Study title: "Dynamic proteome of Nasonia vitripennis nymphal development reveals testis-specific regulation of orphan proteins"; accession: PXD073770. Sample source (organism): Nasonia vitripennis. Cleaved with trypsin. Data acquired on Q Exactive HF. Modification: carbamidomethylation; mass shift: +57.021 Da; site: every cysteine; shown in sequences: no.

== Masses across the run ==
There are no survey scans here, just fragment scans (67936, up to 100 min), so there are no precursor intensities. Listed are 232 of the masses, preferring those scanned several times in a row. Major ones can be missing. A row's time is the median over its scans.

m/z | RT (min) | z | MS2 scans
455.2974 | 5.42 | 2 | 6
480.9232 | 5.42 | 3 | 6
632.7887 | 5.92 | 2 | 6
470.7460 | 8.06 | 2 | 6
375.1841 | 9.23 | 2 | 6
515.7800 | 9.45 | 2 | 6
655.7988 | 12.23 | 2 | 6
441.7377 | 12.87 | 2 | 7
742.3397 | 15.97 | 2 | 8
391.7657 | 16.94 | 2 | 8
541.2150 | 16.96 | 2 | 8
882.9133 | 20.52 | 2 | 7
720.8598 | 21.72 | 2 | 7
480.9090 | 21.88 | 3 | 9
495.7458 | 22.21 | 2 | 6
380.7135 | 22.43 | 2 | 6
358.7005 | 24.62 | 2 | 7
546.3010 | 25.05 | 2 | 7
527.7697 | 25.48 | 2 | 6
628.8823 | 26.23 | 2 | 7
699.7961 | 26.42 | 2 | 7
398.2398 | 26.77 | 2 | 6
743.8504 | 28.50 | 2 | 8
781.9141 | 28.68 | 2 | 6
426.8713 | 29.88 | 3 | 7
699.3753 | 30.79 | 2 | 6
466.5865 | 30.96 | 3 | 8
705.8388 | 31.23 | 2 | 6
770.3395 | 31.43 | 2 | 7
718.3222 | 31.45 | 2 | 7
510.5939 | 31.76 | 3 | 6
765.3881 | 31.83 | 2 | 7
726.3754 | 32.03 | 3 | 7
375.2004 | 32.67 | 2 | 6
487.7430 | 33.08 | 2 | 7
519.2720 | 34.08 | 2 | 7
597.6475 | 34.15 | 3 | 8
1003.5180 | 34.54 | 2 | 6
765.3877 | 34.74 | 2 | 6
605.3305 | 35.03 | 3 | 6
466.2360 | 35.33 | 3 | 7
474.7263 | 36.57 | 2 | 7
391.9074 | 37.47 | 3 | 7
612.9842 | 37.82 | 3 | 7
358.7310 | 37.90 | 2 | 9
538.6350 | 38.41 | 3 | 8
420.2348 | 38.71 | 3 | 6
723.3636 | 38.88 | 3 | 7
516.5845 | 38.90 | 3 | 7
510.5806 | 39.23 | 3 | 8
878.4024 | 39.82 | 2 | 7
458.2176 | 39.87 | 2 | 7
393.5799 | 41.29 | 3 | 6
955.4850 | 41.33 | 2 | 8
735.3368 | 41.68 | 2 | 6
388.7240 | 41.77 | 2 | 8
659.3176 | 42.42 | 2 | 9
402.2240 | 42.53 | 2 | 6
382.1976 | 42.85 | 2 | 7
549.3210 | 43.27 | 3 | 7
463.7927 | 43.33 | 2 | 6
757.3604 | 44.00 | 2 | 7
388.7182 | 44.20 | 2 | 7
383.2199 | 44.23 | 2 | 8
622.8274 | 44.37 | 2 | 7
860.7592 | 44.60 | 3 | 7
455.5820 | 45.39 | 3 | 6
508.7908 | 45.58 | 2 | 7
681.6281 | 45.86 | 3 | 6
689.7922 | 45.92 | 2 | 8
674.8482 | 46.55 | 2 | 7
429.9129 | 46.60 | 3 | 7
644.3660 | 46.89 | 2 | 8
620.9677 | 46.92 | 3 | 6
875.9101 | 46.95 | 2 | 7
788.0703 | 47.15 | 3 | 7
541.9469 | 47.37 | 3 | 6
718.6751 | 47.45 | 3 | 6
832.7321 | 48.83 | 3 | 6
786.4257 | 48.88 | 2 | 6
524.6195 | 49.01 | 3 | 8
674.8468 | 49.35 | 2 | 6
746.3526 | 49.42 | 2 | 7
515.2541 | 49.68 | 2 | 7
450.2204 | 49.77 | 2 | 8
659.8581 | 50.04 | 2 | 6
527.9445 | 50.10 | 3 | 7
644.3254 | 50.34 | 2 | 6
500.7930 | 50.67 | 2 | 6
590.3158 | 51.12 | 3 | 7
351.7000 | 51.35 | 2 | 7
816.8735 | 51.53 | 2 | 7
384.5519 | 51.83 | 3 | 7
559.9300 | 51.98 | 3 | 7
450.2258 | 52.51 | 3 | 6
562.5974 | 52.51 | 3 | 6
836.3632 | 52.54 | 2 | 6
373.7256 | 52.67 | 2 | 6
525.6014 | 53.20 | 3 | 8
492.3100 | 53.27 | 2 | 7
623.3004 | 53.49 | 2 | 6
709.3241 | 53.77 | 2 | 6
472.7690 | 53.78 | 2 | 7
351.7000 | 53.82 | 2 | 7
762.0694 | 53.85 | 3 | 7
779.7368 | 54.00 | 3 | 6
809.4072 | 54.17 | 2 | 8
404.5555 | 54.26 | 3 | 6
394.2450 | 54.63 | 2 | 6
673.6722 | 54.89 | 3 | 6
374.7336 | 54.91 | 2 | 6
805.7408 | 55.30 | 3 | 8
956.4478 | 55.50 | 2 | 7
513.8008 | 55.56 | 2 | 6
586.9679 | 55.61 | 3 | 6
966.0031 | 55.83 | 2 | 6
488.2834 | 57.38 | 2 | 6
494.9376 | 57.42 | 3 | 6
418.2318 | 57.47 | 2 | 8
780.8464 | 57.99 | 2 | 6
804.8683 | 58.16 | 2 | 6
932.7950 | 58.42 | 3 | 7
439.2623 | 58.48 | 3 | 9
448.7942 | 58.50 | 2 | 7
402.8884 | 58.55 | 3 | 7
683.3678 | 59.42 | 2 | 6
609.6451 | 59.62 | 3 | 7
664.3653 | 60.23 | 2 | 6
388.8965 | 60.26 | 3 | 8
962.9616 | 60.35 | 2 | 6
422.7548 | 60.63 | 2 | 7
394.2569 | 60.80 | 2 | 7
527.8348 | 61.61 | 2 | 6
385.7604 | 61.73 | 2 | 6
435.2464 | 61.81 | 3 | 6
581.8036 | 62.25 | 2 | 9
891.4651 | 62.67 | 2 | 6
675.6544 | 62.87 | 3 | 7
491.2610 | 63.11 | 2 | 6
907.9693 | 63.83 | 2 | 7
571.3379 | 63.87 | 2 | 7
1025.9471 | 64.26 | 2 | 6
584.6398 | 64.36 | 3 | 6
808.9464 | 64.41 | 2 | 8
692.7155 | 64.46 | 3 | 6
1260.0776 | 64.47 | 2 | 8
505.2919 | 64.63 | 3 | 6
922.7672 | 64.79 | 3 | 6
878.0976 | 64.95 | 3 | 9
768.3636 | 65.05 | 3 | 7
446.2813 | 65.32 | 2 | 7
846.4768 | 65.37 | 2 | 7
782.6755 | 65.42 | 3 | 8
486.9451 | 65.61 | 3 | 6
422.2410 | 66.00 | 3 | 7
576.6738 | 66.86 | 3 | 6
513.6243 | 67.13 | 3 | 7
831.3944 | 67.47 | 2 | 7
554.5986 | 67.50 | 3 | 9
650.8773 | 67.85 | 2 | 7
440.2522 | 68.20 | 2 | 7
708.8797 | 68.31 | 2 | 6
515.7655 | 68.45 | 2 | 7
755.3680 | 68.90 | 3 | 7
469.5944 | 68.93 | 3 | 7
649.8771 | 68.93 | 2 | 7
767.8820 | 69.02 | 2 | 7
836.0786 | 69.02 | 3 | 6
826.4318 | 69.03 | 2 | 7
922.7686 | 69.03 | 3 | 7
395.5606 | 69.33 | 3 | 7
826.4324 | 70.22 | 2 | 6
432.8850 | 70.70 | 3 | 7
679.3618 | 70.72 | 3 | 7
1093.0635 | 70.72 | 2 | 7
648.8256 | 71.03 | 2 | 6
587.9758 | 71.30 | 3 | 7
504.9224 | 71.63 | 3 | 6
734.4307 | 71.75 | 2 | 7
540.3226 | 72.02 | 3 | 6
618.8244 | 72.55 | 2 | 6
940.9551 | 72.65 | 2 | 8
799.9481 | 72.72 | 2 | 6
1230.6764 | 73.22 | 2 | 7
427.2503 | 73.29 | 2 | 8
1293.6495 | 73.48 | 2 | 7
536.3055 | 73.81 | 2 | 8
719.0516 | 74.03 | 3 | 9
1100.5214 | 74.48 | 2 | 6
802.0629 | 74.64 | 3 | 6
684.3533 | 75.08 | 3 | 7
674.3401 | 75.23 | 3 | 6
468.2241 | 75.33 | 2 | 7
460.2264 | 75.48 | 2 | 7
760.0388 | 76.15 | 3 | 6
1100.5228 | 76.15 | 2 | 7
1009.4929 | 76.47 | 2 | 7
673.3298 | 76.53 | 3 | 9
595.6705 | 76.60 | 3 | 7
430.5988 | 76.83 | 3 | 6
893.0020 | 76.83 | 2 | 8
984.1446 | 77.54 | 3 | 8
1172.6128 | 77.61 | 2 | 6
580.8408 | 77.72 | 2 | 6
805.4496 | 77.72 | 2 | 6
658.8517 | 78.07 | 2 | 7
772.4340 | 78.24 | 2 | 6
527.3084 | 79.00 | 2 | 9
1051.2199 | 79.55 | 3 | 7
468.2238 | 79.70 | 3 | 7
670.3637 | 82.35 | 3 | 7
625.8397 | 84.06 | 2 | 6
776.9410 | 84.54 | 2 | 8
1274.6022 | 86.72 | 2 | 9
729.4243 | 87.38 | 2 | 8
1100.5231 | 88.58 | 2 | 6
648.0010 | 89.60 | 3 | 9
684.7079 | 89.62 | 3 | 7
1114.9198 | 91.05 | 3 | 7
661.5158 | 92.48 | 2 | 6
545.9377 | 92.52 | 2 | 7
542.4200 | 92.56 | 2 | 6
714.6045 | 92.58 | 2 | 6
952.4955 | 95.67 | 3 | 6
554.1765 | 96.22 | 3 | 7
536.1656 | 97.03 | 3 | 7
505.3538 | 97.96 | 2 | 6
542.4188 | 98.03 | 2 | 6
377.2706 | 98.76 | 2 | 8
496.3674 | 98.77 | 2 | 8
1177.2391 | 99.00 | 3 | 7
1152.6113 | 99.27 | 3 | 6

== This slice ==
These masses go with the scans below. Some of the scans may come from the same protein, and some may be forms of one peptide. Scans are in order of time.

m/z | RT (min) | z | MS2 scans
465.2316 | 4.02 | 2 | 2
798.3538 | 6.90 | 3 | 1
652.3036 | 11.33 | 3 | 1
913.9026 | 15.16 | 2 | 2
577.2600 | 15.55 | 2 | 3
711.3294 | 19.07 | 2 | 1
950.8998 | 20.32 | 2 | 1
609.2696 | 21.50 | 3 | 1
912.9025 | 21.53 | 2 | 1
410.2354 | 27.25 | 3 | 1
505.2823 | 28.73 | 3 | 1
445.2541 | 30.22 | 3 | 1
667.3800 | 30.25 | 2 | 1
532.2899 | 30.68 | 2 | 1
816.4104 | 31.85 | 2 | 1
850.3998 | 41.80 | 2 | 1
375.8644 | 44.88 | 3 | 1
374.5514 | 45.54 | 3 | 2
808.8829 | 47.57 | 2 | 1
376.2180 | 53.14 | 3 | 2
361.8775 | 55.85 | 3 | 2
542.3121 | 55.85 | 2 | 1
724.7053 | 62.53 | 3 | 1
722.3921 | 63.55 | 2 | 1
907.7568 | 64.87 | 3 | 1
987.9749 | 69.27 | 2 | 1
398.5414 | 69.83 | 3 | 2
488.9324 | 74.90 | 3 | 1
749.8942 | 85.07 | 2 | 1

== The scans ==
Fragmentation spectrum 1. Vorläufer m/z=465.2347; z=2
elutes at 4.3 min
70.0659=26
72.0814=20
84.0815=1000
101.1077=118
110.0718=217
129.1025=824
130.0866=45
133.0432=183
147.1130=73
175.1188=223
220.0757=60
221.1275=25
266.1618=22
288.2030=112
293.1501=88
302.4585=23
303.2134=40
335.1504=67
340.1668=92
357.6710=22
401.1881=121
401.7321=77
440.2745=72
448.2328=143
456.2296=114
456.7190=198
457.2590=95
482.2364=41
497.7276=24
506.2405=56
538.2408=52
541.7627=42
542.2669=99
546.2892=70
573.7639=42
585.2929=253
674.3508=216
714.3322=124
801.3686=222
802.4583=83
Proposed peptide: KSEHLCR, 99%
Source protein: 26S proteasome non-ATPase regulatory subunit 6 (100123673, A0A7M7LK01)
Annotation: 84.0815 K-NH3 immonium, 101.1077 a1, 110.0718 H immonium, 133.0432 C(cam) immonium, 175.1188 y1, 293.1501 y4²⁺, 335.1504 y2, 357.6710 y5²⁺, 401.1881 y6²⁺, 448.2328 y3, 456.2296 precursor-H2O²⁺, 456.7190 precursor-NH3²⁺, 482.2364 b4, 585.2929 y4, 714.3322 y5, 801.3686 y6

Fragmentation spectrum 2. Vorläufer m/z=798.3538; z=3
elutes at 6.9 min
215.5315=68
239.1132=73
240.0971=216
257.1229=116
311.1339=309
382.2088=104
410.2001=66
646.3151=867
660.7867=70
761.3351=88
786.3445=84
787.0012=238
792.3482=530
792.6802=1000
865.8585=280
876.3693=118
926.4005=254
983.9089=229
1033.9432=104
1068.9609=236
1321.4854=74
Proposed peptide: QQAVDSSKNDSNDKDDPSGNSGK, 90%
Source protein: Nesprin-1 (A0A7M7IQN9)
Annotation: 239.1132 b2-H2O, 240.0971 b2-NH3, 257.1229 b2, 311.1339 b3-NH3, 410.2001 b4-NH3, 646.3151 y7, 660.7867 y13²⁺, 761.3351 y8, 792.3482 precursor-H2O³⁺, 792.6802 precursor-NH3³⁺, 865.8585 b16-NH3²⁺, 876.3693 y9, 926.4005 y18²⁺, 983.9089 y19²⁺, 1068.9609 y21²⁺

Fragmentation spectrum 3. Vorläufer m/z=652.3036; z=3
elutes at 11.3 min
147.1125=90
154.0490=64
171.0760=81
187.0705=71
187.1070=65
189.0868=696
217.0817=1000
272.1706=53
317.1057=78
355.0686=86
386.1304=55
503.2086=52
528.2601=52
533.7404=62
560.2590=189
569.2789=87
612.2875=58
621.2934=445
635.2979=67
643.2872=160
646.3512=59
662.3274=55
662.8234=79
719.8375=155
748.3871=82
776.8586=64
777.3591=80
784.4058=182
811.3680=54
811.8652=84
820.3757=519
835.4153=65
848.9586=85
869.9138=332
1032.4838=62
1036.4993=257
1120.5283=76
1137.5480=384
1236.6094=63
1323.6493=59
Proposed peptide: SEVSNDSVTSNSSNASNKK, 99%
Source protein: SAFB-like transcription modulator (A0A7M7Q293)
Annotation: 147.1125 y1, 187.1070 internal VS, 189.0868 a2, 217.0817 b2, 317.1057 internal SND, 569.2789 y11²⁺, 662.3274 y13²⁺, 662.8234 y13²⁺ 13C, 719.8375 y14²⁺, 748.3871 y7, 776.8586 y15²⁺, 777.3591 y15²⁺ 13C, 811.3680 y16-H2O²⁺, 811.8652 y16-NH3²⁺, 820.3757 y16²⁺, 835.4153 y8, 869.9138 y17²⁺, 1036.4993 y10, 1120.5283 y11-NH3, 1137.5480 y11, 1236.6094 y12, 1323.6493 y13

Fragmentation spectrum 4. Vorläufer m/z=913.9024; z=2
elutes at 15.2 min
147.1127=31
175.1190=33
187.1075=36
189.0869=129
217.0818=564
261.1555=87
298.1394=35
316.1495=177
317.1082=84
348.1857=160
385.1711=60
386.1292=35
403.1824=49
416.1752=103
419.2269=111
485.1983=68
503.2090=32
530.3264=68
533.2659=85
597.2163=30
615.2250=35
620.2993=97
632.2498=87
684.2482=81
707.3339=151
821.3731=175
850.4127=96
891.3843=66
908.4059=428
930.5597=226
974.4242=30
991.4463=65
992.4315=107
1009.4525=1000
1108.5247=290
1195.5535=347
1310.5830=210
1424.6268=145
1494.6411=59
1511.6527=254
Against scan 3, this peptide measures about 128.10 Da lighter. The peaks in common include that scan's b2 and y1. Shifted by that mass: scan 3's y7 to 620.2993 (y6 here), y10 to 908.4059 (y9 here), y11 to 1009.4525 (y10 here), y12 to 1108.5247 (y11 here), y13 to 1195.5535 (y12 here).
Proposed peptide: SEVSNDSVTSNSSNASNK, 99%
Source protein: SAFB-like transcription modulator (A0A7M7Q293)
Annotation: 147.1127 y1, 187.1075 internal VS, 189.0869 a2, 217.0818 b2, 261.1555 y2, 298.1394 b3-H2O, 316.1495 b3, 317.1082 internal SND, 348.1857 y3, 385.1711 b4-H2O, 403.1824 b4, 416.1752 internal VSND, 419.2269 y4, 533.2659 y5, 615.2250 b6-NH3, 620.2993 y6, 632.2498 b6, 707.3339 y7, 821.3731 y8, 891.3843 y9-NH3, 908.4059 y9, 991.4463 y10-H2O, 992.4315 y10-NH3, 1009.4525 y10, 1108.5247 y11, 1195.5535 y12, 1310.5830 y13, 1424.6268 y14, 1494.6411 y15-NH3, 1511.6527 y15

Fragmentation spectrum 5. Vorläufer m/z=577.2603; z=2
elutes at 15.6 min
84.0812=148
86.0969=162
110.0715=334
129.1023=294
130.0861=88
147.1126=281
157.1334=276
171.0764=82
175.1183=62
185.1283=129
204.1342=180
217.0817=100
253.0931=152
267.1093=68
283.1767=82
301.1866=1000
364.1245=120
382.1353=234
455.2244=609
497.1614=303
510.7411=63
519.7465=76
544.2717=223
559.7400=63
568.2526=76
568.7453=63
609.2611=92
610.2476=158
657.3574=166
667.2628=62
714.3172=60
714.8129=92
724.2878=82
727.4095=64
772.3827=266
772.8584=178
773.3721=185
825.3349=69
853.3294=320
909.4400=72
Proposed peptide: DEHDLGGEPGK, 99%
Source protein: Cytochrome c oxidase subunit 7C, mitochondrial (A0A7M7TB82)
Annotation: 84.0812 K-NH3 immonium, 86.0969 L/I immonium, 110.0715 H immonium, 129.1023 y1-H2O, 130.0861 y1-NH3, 147.1126 y1, 204.1342 y2, 217.0817 a2, 253.0931 internal HD, 267.1093 internal EH, 283.1767 y3-H2O, 301.1866 y3, 364.1245 b3-H2O, 382.1353 b3, 455.2244 y9²⁺, 497.1614 b4, 510.7411 y10-H2O²⁺, 519.7465 y10²⁺, 544.2717 y6, 568.2526 precursor-H2O²⁺, 568.7453 precursor-NH3²⁺, 610.2476 b5, 657.3574 y7, 667.2628 b6, 724.2878 b7, 772.3827 y8, 825.3349 a8, 853.3294 b8, 909.4400 y9

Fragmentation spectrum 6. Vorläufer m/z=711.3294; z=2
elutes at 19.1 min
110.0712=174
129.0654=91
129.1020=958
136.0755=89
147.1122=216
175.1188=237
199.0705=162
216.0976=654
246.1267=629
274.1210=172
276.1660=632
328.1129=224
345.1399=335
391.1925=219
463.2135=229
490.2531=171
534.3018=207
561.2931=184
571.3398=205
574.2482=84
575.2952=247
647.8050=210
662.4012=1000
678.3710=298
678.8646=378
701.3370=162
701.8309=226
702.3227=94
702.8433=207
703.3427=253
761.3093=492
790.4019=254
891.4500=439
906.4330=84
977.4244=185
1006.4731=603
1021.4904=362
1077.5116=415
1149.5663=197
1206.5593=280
Proposed peptide: TNEADTQTAVDTR, 99%
Source protein: Nesprin-1 (A0A7M7IQN9)
Annotation: 175.1188 y1, 199.0705 b2-NH3, 216.0976 b2, 276.1660 y2, 328.1129 b3-NH3, 345.1399 b3, 391.1925 y3, 561.2931 y5, 702.3227 precursor-H2O²⁺, 790.4019 y7, 891.4500 y8, 1006.4731 y9, 1077.5116 y10, 1206.5593 y11

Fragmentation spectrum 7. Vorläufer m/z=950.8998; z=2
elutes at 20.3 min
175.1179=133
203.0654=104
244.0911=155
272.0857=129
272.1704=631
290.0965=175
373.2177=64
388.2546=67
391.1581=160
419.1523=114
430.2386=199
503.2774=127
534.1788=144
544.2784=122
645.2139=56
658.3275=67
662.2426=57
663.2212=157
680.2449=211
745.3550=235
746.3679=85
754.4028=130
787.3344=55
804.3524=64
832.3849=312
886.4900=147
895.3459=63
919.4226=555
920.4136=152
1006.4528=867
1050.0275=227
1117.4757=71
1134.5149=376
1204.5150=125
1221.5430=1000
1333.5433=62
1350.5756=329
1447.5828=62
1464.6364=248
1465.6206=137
Proposed peptide: SDSFNESQSSSSNNGTPR, 99%
Source protein: Nesprin-1 (A0A7M7IQN9)
Annotation: 175.1179 y1, 203.0654 b2, 244.0911 internal NE, 272.0857 b3-H2O, 272.1704 y2, 290.0965 b3, 373.2177 y3, 391.1581 internal FNE, 419.1523 b4-H2O, 430.2386 y4, 534.1788 b5-NH3, 544.2784 y5, 658.3275 y6, 662.2426 b6-H2O, 663.2212 b6-NH3, 680.2449 b6, 745.3550 y7, 832.3849 y8, 895.3459 b8, 919.4226 y9, 1006.4528 y10, 1117.4757 y11-NH3, 1134.5149 y11, 1204.5150 y12-NH3, 1221.5430 y12, 1333.5433 y13-NH3, 1350.5756 y13, 1447.5828 y14-NH3, 1464.6364 y14

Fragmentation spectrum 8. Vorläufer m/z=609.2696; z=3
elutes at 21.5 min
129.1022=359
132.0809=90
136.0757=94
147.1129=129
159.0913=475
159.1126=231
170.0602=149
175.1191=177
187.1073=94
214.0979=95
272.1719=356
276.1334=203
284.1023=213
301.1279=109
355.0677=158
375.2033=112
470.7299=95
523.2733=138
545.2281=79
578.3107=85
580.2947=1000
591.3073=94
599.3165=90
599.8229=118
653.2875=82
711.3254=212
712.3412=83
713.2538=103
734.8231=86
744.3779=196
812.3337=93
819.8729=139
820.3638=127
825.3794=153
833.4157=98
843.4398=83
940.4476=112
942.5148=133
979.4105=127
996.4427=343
Proposed peptide: WNNSNNVGNNMGGGHPR at M+1, 98%
Source protein: SAFB-like transcription modulator (A0A7M7Q293)
Annotation: 159.0913 W immonium, 175.1191 y1, 272.1719 y2, 284.1023 b2-NH3, 301.1279 b2, 523.2733 y5, 580.2947 y6, 812.3337 b7-NH3, 825.3794 y8, 979.4105 y10-NH3, 996.4427 y10

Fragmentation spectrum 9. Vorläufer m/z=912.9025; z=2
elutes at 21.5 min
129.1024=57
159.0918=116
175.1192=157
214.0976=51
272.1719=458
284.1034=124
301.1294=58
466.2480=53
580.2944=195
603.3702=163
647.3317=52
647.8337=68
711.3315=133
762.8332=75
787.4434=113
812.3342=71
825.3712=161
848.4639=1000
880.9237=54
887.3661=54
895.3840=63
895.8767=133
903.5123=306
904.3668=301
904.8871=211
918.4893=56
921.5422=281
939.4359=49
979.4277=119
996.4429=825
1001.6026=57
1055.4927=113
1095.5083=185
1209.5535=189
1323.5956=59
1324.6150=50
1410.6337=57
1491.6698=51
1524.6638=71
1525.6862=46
Proposed peptide: WNNSNNVGNNMGGGHPR, 99%
Source protein: SAFB-like transcription modulator (A0A7M7Q293)
Annotation: 159.0918 W immonium, 175.1192 y1, 272.1719 y2, 284.1034 b2-NH3, 301.1294 b2, 466.2480 y4, 580.2944 y6, 711.3315 y7, 762.8332 y15²⁺, 812.3342 b7-NH3, 825.3712 y8, 939.4359 y9, 979.4277 y10-NH3, 996.4429 y10, 1095.5083 y11, 1209.5535 y12, 1323.5956 y13, 1410.6337 y14, 1524.6638 y15

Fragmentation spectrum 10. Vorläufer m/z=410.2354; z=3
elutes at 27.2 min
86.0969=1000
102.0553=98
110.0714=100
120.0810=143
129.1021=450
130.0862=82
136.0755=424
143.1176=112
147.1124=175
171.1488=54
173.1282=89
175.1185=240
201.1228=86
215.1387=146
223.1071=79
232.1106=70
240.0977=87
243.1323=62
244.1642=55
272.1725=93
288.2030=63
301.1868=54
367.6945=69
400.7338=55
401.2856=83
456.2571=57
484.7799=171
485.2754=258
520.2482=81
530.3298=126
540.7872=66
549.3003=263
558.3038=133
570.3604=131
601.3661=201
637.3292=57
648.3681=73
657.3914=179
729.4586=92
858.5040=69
Proposed peptide: IEQEKAELLR, 99%
Source protein: SAFB-like transcription modulator (A0A7M7Q293)
Annotation: 86.0969 L/I immonium, 102.0553 E immonium, 175.1185 y1, 215.1387 a2, 243.1323 b2, 288.2030 y2, 301.1868 y5²⁺, 401.2856 y3, 484.7799 y8-H2O²⁺, 485.2754 y8-NH3²⁺, 530.3298 y4, 549.3003 y9-H2O²⁺, 558.3038 y9²⁺, 601.3661 y5, 729.4586 y6, 858.5040 y7

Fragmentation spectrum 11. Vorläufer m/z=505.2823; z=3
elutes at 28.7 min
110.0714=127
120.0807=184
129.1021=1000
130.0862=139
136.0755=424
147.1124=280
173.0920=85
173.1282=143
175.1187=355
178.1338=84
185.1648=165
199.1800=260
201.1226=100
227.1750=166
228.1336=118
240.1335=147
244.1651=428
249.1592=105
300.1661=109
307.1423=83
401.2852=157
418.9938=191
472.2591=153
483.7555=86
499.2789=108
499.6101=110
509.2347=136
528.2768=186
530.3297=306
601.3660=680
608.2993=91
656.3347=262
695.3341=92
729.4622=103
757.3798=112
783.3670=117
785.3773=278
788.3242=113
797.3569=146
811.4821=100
Relative to scan 10, this peptide measures about 285.14 Da heavier. Recurring here: that scan's y1, y3, y4, y5 and y6. Moved by the same mass: scan 10's b2 to 528.2768 (b4 here).
Proposed peptide: ERIEQEKAELLR, 99%
Source protein: SAFB-like transcription modulator (A0A7M7Q293)
Annotation: 175.1187 y1, 401.2852 y3, 483.7555 b8-H2O²⁺, 499.2789 precursor-H2O³⁺, 499.6101 precursor-NH3³⁺, 528.2768 b4, 530.3297 y4, 601.3660 y5, 656.3347 b5, 729.4622 y6, 757.3798 a6, 785.3773 b6

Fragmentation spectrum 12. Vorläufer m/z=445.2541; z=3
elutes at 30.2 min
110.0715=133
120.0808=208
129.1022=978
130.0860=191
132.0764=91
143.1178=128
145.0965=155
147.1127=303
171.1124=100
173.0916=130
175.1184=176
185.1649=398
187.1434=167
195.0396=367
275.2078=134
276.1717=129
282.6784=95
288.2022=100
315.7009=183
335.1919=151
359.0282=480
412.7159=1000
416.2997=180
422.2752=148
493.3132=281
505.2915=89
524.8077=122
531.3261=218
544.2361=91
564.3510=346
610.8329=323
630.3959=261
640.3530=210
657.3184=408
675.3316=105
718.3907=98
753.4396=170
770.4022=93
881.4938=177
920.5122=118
Proposed peptide: IGDKDGALAAFKK, 99%
Source protein: 26S proteasome non-ATPase regulatory subunit 6 (100123673, A0A7M7LK01)
Annotation: 120.0808 F immonium, 129.1022 y1-H2O, 130.0860 y1-NH3, 143.1178 a2, 147.1127 y1, 171.1124 b2, 275.2078 y2, 276.1717 internal FK, 282.6784 y5²⁺, 422.2752 y3, 493.3132 y4, 524.8077 y10²⁺, 564.3510 y5, 610.8329 y12²⁺, 657.3184 b7, 770.4022 b8, 920.5122 y9

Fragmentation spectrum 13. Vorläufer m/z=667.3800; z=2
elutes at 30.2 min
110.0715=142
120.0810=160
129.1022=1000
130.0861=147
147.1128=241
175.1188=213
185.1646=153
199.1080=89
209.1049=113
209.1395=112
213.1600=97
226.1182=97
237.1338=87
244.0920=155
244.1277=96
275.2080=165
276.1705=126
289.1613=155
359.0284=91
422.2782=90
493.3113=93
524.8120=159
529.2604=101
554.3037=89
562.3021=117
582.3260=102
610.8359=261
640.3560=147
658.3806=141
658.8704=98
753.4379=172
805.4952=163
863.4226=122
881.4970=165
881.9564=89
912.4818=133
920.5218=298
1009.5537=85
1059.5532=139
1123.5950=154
The same neutral mass as scan 12, at another charge and at about the same time. The peaks in common include scan 12's y1, y2, y3, y4, y9, y10²⁺ and y12²⁺.
Proposed peptide: IGDKDGALAAFKK, 99%
Source protein: 26S proteasome non-ATPase regulatory subunit 6 (100123673, A0A7M7LK01)
Annotation: 120.0810 F immonium, 129.1022 y1-H2O, 130.0861 y1-NH3, 147.1128 y1, 244.0920 internal DGA, 275.2080 y2, 422.2782 y3, 493.3113 y4, 524.8120 y10²⁺, 529.2604 b5, 582.3260 y11²⁺, 610.8359 y12²⁺, 658.8704 precursor-NH3²⁺, 805.4952 y8, 912.4818 b10, 920.5218 y9, 1059.5532 b11
Probable co-eluting peptide: VLNQQLTNHIR, charge 2, m/z 668.38; its peaks: 175.1188 y1, 213.1600 b2, 640.3560 y5, 753.4379 y6, 881.4970 y7, 1009.5537 y8, 1123.5950 y9

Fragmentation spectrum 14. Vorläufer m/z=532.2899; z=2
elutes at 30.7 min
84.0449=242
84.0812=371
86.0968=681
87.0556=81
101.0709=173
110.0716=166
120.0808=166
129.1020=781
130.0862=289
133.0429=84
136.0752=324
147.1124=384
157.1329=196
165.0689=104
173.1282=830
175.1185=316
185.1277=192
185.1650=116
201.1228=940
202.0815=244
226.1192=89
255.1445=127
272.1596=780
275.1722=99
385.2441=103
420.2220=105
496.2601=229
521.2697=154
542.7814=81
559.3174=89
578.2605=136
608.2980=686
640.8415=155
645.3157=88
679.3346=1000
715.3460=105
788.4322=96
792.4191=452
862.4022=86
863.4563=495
Proposed peptide: SLALASTASSR, 99%
Source protein: SAFB-like transcription modulator (A0A7M7Q293)
Annotation: 86.0968 L/I immonium, 157.1329 internal LA-CO, 173.1282 a2, 175.1185 y1, 185.1277 internal LA, 201.1228 b2, 272.1596 b3, 385.2441 b4, 420.2220 y4, 521.2697 y5, 608.2980 y6, 679.3346 y7, 792.4191 y8, 863.4563 y9

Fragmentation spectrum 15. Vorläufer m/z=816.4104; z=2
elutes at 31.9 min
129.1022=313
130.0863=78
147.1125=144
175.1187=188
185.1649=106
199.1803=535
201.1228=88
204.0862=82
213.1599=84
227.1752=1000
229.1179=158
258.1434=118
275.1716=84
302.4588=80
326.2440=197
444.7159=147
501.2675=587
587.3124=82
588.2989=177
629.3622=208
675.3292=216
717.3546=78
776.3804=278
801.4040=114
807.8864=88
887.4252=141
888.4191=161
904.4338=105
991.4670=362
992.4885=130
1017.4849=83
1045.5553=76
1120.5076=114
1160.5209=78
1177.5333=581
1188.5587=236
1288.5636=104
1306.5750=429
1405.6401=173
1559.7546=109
Proposed peptide: LLVEGESQTSSPEQK, 99%
Source protein: Nesprin-1 (A0A7M7IQN9)
Annotation: 129.1022 y1-H2O, 130.0863 y1-NH3, 147.1125 y1, 185.1649 internal LV-CO, 199.1803 a2, 201.1228 internal VE-CO, 213.1599 internal LV, 227.1752 b2, 229.1179 internal VE, 258.1434 y2-NH3, 275.1716 y2, 326.2440 b3, 501.2675 y4, 588.2989 y5, 675.3292 y6, 776.3804 y7, 904.4338 y8, 991.4670 y9, 1120.5076 y10, 1177.5333 y11, 1288.5636 y12-H2O, 1306.5750 y12, 1405.6401 y13

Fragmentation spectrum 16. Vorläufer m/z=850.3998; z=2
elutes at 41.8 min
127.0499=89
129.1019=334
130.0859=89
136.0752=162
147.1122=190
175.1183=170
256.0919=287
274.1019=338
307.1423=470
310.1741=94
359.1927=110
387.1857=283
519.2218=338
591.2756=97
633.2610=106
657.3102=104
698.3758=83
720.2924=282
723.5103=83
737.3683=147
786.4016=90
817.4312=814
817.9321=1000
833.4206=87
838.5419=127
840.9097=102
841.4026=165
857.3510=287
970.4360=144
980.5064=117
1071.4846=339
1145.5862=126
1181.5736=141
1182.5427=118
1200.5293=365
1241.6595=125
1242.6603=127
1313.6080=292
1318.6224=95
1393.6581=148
Proposed peptide: GSEILETLHSNPDCK, 99%
Source protein: 26S proteasome non-ATPase regulatory subunit 6 (100123673, A0A7M7LK01)
Annotation: 127.0499 b2-H2O, 129.1019 y1-H2O, 130.0859 y1-NH3, 147.1122 y1, 256.0919 b3-H2O, 274.1019 b3, 307.1423 y2, 359.1927 a4, 387.1857 b4, 519.2218 y4, 633.2610 y5, 657.3102 y11²⁺, 720.2924 y6, 857.3510 y7, 970.4360 y8, 980.5064 b9, 1071.4846 y9, 1181.5736 b11, 1200.5293 y10, 1313.6080 y11, 1393.6581 b13

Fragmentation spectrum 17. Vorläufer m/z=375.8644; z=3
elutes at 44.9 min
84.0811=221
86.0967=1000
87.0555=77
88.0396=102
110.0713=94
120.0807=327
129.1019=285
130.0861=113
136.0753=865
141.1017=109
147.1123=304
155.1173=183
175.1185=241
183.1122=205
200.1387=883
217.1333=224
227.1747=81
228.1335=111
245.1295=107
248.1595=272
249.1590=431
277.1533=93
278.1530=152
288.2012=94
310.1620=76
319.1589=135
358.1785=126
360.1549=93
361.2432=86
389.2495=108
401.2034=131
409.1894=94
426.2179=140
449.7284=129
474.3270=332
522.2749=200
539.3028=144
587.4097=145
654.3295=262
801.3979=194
Proposed peptide: NLPFDIHNR, 99%
Source protein: Cytochrome c oxidase subunit 7C, mitochondrial (A0A7M7TB82)
Annotation: 86.0967 L/I immonium, 87.0555 a1, 88.0396 D immonium, 110.0713 H immonium, 120.0807 F immonium, 175.1185 y1, 200.1387 a2, 217.1333 internal PF-CO, 228.1335 b2, 245.1295 internal PF, 319.1589 y5-NH3²⁺, 360.1549 internal PFD, 401.2034 y6²⁺, 409.1894 y3-NH3, 426.2179 y3, 449.7284 y7²⁺, 522.2749 y4-NH3, 539.3028 y4, 654.3295 y5, 801.3979 y6

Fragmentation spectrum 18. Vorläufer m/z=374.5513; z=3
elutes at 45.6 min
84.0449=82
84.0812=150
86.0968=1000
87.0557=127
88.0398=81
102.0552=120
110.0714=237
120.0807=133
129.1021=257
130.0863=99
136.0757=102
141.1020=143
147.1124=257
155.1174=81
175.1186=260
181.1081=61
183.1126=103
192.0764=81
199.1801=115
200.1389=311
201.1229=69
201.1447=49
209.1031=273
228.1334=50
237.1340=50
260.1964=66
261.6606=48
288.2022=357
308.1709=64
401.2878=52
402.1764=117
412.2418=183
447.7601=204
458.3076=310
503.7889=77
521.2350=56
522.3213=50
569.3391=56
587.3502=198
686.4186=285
Proposed peptide: NLAHVEGLLR, 99%
Source protein: 26S proteasome non-ATPase regulatory subunit 6 (100123673, A0A7M7LK01)
Annotation: 84.0449 E-H2O immonium, 86.0968 L/I immonium, 87.0557 a1, 102.0552 E immonium, 110.0714 H immonium, 175.1186 y1, 181.1081 internal AH-CO, 200.1389 a2, 201.1447 y3²⁺, 209.1031 internal AH, 228.1334 b2, 237.1340 internal HV, 288.2022 y2, 308.1709 internal AHV, 401.2878 y3, 412.2418 y7²⁺, 447.7601 y8²⁺, 458.3076 y4, 569.3391 y5-H2O, 587.3502 y5, 686.4186 y6

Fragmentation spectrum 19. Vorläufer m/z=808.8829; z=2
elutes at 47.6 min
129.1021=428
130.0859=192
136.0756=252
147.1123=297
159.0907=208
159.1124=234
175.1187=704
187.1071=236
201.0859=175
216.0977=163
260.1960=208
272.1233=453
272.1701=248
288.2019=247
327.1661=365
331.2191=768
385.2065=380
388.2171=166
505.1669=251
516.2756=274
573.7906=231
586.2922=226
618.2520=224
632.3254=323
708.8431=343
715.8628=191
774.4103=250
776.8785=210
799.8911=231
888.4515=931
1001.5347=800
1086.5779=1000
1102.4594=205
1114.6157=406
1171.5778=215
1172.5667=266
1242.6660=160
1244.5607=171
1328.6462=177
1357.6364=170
Proposed peptide: AEALIEEGGDWDRR, 90%
Source protein: 26S proteasome non-ATPase regulatory subunit 6 (100123673, A0A7M7LK01)
Annotation: 159.0907 W immonium, 175.1187 y1, 201.0859 b2, 272.1233 b3, 331.2191 y2, 385.2065 b4, 632.3254 y4, 708.8431 y12²⁺, 1102.4594 y9-NH3

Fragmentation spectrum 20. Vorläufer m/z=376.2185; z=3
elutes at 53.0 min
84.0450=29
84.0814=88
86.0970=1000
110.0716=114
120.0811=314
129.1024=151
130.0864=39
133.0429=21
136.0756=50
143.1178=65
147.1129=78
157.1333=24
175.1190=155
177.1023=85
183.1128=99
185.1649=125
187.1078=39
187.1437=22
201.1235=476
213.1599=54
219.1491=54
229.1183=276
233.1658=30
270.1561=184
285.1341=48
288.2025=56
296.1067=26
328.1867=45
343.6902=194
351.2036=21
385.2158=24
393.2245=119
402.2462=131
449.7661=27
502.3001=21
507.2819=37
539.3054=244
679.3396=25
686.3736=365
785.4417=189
Proposed peptide: LDIVFHNIR, 99%
Source protein: 26S proteasome non-ATPase regulatory subunit 6 (100123673, A0A7M7LK01)
Annotation: 86.0970 L/I immonium, 110.0716 H immonium, 120.0811 F immonium, 175.1190 y1, 185.1649 internal IV-CO, 201.1235 a2, 213.1599 internal IV, 229.1183 b2, 270.1561 y4²⁺, 285.1341 internal FH, 288.2025 y2, 328.1867 internal DIV, 343.6902 y5²⁺, 385.2158 y3-NH3, 393.2245 y6²⁺, 402.2462 y3, 449.7661 y7²⁺, 507.2819 y8²⁺, 539.3054 y4, 686.3736 y5, 785.4417 y6

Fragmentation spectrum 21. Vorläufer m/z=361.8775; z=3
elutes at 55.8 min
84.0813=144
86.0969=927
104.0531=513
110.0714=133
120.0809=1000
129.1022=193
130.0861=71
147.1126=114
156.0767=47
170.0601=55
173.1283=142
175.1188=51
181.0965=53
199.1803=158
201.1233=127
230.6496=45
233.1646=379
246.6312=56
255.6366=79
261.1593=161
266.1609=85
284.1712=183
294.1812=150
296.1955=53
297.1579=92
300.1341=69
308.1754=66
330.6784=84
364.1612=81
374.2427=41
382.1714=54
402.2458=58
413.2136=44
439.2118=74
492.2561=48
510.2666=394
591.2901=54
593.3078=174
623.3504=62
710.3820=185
Proposed peptide: FLLSLPEHK, 99%
Source protein: 26S proteasome non-ATPase regulatory subunit 6 (100123673, A0A7M7LK01)
Annotation: 84.0813 K-NH3 immonium, 86.0969 L/I immonium, 110.0714 H immonium, 120.0809 F immonium, 129.1022 y1-H2O, 130.0861 y1-NH3, 147.1126 y1, 173.1283 internal LS-CO, 201.1233 internal LS, 233.1646 a2, 246.6312 y4-H2O²⁺, 255.6366 y4²⁺, 261.1593 b2, 266.1609 y2-H2O, 284.1712 y2, 364.1612 internal PEH, 374.2427 b3, 413.2136 y3, 492.2561 y4-H2O, 510.2666 y4, 623.3504 y5, 710.3820 y6

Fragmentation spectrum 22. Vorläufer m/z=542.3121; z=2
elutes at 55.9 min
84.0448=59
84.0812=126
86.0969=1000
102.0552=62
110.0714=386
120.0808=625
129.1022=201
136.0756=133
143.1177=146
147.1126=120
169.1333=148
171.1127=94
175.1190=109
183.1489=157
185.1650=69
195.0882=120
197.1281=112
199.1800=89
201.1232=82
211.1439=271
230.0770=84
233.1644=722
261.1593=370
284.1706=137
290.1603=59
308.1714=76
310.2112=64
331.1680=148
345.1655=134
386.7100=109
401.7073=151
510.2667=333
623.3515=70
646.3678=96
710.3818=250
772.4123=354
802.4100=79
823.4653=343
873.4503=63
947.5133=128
The same neutral mass as scan 21, in a different charge state and at about the same time. The peaks in common include scan 21's b2, y1, y2, y4, y5 and y6.
Proposed peptide: FLLSLPEHK, 99%
Source protein: 26S proteasome non-ATPase regulatory subunit 6 (100123673, A0A7M7LK01)
Annotation: 84.0448 E-H2O immonium, 84.0812 K-NH3 immonium, 86.0969 L/I immonium, 102.0552 E immonium, 110.0714 H immonium, 120.0808 F immonium, 129.1022 y1-H2O, 147.1126 y1, 183.1489 internal LP-CO, 201.1232 internal LS, 211.1439 internal LP, 233.1644 a2, 261.1593 b2, 284.1706 y2, 510.2667 y4, 623.3515 y5, 710.3818 y6, 823.4653 y7

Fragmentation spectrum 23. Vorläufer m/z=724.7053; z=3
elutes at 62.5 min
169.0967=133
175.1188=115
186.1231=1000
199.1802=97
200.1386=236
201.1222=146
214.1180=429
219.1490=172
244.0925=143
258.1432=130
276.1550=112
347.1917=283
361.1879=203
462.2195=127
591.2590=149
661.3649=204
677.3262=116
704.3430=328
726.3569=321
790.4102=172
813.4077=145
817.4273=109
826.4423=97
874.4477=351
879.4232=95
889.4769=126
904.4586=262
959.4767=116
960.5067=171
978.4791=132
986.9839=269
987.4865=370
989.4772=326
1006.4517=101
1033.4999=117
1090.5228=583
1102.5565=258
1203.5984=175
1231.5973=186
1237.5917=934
Proposed peptide: AKNEEQLKELDGIIEDAEK, 99%
Source protein: 26S proteasome non-ATPase regulatory subunit 6 (100123673, A0A7M7LK01)
Annotation: 200.1386 b2, 258.1432 y2-H2O, 276.1550 y2, 347.1917 y3, 462.2195 y4, 591.2590 y5, 704.3430 y6, 813.4077 b7, 817.4273 y7, 874.4477 y8, 904.4586 b16-H2O²⁺, 978.4791 y17-NH3²⁺, 986.9839 y17²⁺, 987.4865 y17²⁺ 13C, 989.4772 y9, 1102.5565 y10, 1231.5973 y11
Probable co-eluting peptide: FVNEAVLCLQEK, charge 2, m/z 725.37; its peaks: 361.1879 b3, 677.3262 y5, 790.4102 y6, 889.4769 y7, 1203.5984 y10

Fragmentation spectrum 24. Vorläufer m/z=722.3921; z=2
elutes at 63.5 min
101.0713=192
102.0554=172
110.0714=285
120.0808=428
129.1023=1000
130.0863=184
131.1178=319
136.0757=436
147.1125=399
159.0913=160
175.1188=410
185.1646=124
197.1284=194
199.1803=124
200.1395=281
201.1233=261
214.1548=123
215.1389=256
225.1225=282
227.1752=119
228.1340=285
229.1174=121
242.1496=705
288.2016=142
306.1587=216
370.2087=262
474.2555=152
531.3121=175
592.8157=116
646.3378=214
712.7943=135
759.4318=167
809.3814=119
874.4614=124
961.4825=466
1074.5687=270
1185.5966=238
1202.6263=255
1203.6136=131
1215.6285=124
Proposed peptide: LQQLSDIDAELAK, 90%
Source protein: Nesprin-1 (A0A7M7IQN9)
Annotation: 101.0713 Q immonium, 102.0554 E immonium, 129.1023 y1-H2O, 130.0863 y1-NH3, 147.1125 y1, 200.1395 y2-H2O, 201.1233 y2-NH3, 214.1548 a2, 225.1225 b2-NH3, 229.1174 internal DI, 242.1496 b2, 370.2087 b3, 531.3121 y5, 592.8157 y11-H2O²⁺, 646.3378 y6, 759.4318 y7, 961.4825 y9, 1074.5687 y10, 1185.5966 y11-NH3, 1202.6263 y11

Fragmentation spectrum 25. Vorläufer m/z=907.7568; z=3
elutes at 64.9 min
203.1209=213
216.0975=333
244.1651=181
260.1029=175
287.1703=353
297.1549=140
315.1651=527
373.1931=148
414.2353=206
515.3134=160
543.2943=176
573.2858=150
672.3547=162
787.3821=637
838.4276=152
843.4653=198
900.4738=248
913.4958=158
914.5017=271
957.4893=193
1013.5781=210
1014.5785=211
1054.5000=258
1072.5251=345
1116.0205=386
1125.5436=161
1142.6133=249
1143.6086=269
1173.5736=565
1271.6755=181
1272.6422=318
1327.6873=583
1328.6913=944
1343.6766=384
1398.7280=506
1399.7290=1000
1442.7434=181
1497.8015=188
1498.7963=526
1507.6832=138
Proposed peptide: VMTGTPGDQLNVEEYEGLPQYSHR at M+1, 60%; alternatively something unlisted, 40%
Source protein: Nesprin-1 (A0A7M7IQN9), if the peptide is right
Annotation: 203.1209 a2, 787.3821 y6, 900.4738 y7, 957.4893 y8, 1116.0205 y19²⁺, 1507.6832 y12

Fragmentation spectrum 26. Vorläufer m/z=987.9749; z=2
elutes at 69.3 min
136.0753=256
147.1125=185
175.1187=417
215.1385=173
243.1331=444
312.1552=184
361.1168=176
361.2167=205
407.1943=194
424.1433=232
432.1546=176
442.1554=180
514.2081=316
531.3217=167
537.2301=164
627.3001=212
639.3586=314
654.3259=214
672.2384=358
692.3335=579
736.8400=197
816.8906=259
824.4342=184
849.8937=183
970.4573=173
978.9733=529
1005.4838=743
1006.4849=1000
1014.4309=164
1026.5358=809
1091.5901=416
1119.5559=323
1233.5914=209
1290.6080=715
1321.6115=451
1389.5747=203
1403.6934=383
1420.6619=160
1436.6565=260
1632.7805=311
Proposed peptide: QQDSLLGNCDEALAVSVR, 90%
Source protein: Nesprin-1 (A0A7M7IQN9)
Annotation: 175.1187 y1, 361.2167 y3, 442.1554 b4-NH3, 531.3217 y5, 978.9733 precursor-H2O²⁺, 1119.5559 y10, 1233.5914 y11, 1290.6080 y12, 1403.6934 y13

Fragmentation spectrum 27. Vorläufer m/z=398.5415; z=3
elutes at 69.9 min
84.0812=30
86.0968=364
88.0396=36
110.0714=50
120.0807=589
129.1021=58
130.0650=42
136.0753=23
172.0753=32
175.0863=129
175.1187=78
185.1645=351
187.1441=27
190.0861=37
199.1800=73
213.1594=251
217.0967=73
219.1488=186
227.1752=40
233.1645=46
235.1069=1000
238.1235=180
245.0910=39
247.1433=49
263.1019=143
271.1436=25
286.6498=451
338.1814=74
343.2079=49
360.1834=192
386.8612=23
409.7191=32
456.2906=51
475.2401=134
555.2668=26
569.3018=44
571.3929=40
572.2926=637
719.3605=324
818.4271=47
Proposed peptide: DFLVFPHYR, 99%
Source protein: 26S proteasome non-ATPase regulatory subunit 6 (100123673, A0A7M7LK01)
Annotation: 86.0968 L/I immonium, 88.0396 a1, 110.0714 H immonium, 120.0807 F immonium, 136.0753 Y immonium, 175.1187 y1, 185.1645 internal LV-CO, 213.1594 internal LV, 219.1488 internal VF-CO, 235.1069 a2, 238.1235 y3²⁺, 245.0910 b2-H2O, 247.1433 internal VF, 263.1019 b2, 286.6498 y4²⁺, 338.1814 y2, 360.1834 y5²⁺, 409.7191 y6²⁺, 475.2401 y3, 555.2668 y4-NH3, 572.2926 y4, 719.3605 y5, 818.4271 y6

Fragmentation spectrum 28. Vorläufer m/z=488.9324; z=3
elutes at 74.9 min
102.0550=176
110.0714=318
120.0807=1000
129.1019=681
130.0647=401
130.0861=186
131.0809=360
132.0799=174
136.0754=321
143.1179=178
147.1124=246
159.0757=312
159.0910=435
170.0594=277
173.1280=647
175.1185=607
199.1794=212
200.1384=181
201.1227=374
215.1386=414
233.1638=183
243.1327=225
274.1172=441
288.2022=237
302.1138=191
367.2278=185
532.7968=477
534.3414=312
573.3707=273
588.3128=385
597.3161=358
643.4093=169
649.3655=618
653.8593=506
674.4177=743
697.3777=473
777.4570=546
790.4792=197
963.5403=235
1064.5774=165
Proposed peptide: ASLETWKDFVLR, 99%
Source protein: Nesprin-1 (A0A7M7IQN9)
Annotation: 102.0550 E immonium, 120.0807 F immonium, 131.0809 a2, 159.0757 b2, 159.0910 W immonium, 173.1280 internal SL-CO, 175.1185 y1, 201.1227 internal SL, 215.1386 internal LE-CO, 243.1327 internal LE, 288.2022 y2, 532.7968 y8²⁺, 534.3414 y4, 588.3128 y9-H2O²⁺, 597.3161 y9²⁺, 649.3655 y5, 653.8593 y10²⁺, 697.3777 y11²⁺, 777.4570 y6, 963.5403 y7, 1064.5774 y8

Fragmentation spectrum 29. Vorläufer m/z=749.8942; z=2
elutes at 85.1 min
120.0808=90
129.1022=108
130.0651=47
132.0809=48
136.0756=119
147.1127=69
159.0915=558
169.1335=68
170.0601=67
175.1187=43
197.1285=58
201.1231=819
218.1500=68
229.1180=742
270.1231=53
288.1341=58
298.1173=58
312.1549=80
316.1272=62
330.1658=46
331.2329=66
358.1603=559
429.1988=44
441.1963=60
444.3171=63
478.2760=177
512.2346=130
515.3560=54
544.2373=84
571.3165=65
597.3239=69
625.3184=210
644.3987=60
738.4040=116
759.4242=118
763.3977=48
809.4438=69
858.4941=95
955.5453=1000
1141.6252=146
Proposed peptide: DLEWPVDEALLAK, 99%
Source protein: 26S proteasome non-ATPase regulatory subunit 6 (100123673, A0A7M7LK01)
Annotation: 129.1022 y1-H2O, 147.1127 y1, 159.0915 W immonium, 169.1335 internal PV-CO, 197.1285 internal PV, 201.1231 a2, 218.1500 y2, 229.1180 b2, 288.1341 internal EW-CO, 298.1173 internal EW-H2O, 312.1549 internal PVD, 316.1272 internal EW, 330.1658 a3, 331.2329 y3, 358.1603 b3, 429.1988 internal DEAL, 441.1963 internal PVDE, 444.3171 y4, 478.2760 y9²⁺, 512.2346 internal PVDEA, 515.3560 y5, 544.2373 b4, 571.3165 y10²⁺, 625.3184 internal PVDEAL, 644.3987 y6, 759.4242 y7, 858.4941 y8, 955.5453 y9, 1141.6252 y10

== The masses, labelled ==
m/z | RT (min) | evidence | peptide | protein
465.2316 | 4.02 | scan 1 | KSEHLCR | 26S proteasome non-ATPase regulatory subunit 6 (A0A7M7LK01)
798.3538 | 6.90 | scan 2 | QQAVDSSKNDSNDKDDPSGNSGK | Nesprin-1 (A0A7M7IQN9)
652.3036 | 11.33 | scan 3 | SEVSNDSVTSNSSNASNKK | SAFB-like transcription modulator (A0A7M7Q293)
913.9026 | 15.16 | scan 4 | SEVSNDSVTSNSSNASNK | SAFB-like transcription modulator (A0A7M7Q293)
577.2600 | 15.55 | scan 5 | DEHDLGGEPGK | Cytochrome c oxidase subunit 7C, mitochondrial (A0A7M7TB82)
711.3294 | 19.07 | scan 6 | TNEADTQTAVDTR | Nesprin-1 (A0A7M7IQN9)
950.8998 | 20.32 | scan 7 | SDSFNESQSSSSNNGTPR | Nesprin-1 (A0A7M7IQN9)
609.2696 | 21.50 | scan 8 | WNNSNNVGNNMGGGHPR at M+1 | SAFB-like transcription modulator (A0A7M7Q293)
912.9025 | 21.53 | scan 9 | WNNSNNVGNNMGGGHPR | SAFB-like transcription modulator (A0A7M7Q293)
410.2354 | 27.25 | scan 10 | IEQEKAELLR | SAFB-like transcription modulator (A0A7M7Q293)
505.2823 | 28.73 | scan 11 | ERIEQEKAELLR | SAFB-like transcription modulator (A0A7M7Q293)
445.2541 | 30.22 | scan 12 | IGDKDGALAAFKK | 26S proteasome non-ATPase regulatory subunit 6 (A0A7M7LK01)
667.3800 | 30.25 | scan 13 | IGDKDGALAAFKK | 26S proteasome non-ATPase regulatory subunit 6 (A0A7M7LK01)
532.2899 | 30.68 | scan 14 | SLALASTASSR | SAFB-like transcription modulator (A0A7M7Q293)
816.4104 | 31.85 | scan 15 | LLVEGESQTSSPEQK | Nesprin-1 (A0A7M7IQN9)
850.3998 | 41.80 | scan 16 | GSEILETLHSNPDCK | 26S proteasome non-ATPase regulatory subunit 6 (A0A7M7LK01)
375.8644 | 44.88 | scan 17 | NLPFDIHNR | Cytochrome c oxidase subunit 7C, mitochondrial (A0A7M7TB82)
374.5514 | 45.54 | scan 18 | NLAHVEGLLR | 26S proteasome non-ATPase regulatory subunit 6 (A0A7M7LK01)
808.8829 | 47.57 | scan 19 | AEALIEEGGDWDRR | 26S proteasome non-ATPase regulatory subunit 6 (A0A7M7LK01)
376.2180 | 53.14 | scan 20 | LDIVFHNIR | 26S proteasome non-ATPase regulatory subunit 6 (A0A7M7LK01)
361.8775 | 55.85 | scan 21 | FLLSLPEHK | 26S proteasome non-ATPase regulatory subunit 6 (A0A7M7LK01)
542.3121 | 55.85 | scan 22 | FLLSLPEHK | 26S proteasome non-ATPase regulatory subunit 6 (A0A7M7LK01)
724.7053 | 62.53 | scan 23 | AKNEEQLKELDGIIEDAEK | 26S proteasome non-ATPase regulatory subunit 6 (A0A7M7LK01)
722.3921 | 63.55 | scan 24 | LQQLSDIDAELAK | Nesprin-1 (A0A7M7IQN9)
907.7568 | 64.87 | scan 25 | VMTGTPGDQLNVEEYEGLPQYSHR at M+1 (uncertain) | Nesprin-1 (A0A7M7IQN9), if the peptide is right
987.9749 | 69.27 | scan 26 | QQDSLLGNCDEALAVSVR | Nesprin-1 (A0A7M7IQN9)
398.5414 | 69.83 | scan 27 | DFLVFPHYR | 26S proteasome non-ATPase regulatory subunit 6 (A0A7M7LK01)
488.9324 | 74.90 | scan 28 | ASLETWKDFVLR | Nesprin-1 (A0A7M7IQN9)
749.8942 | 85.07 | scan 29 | DLEWPVDEALLAK | 26S proteasome non-ATPase regulatory subunit 6 (A0A7M7LK01)

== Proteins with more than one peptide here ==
- Scans 1, 12, 13, 16, 18, 19, 20, 21, 22, 23, 27 and 29: 10 peptides of 26S proteasome non-ATPase regulatory subunit 6 (100123673, A0A7M7LK01). These scans cover residues 24-32, 60-72, 75-93, 107-126, 138-146, 164-177, 243-257, 274-283 and 285-293 of its 389 residues.
- Scans 2, 6, 7, 15, 24, 26 and 28: 7 peptides of Nesprin-1 (A0A7M7IQN9). These scans cover residues 11472-11494, 11498-11515, 12760-12772, 13038-13052, 14650-14667, 14682-14693 and 15182-15194 of its 15739 residues. Scan 25 may belong here too.
- Scans 3, 4, 8, 9, 10, 11 and 14: 6 peptides of SAFB-like transcription modulator (A0A7M7Q293). These scans cover residues 295-313, 375-385, 646-657 and 905-921 of its 961 residues.
- Scans 5 and 17: 2 peptides of Cytochrome c oxidase subunit 7C, mitochondrial (A0A7M7TB82). These scans cover residues 25-44 of its 72 residues.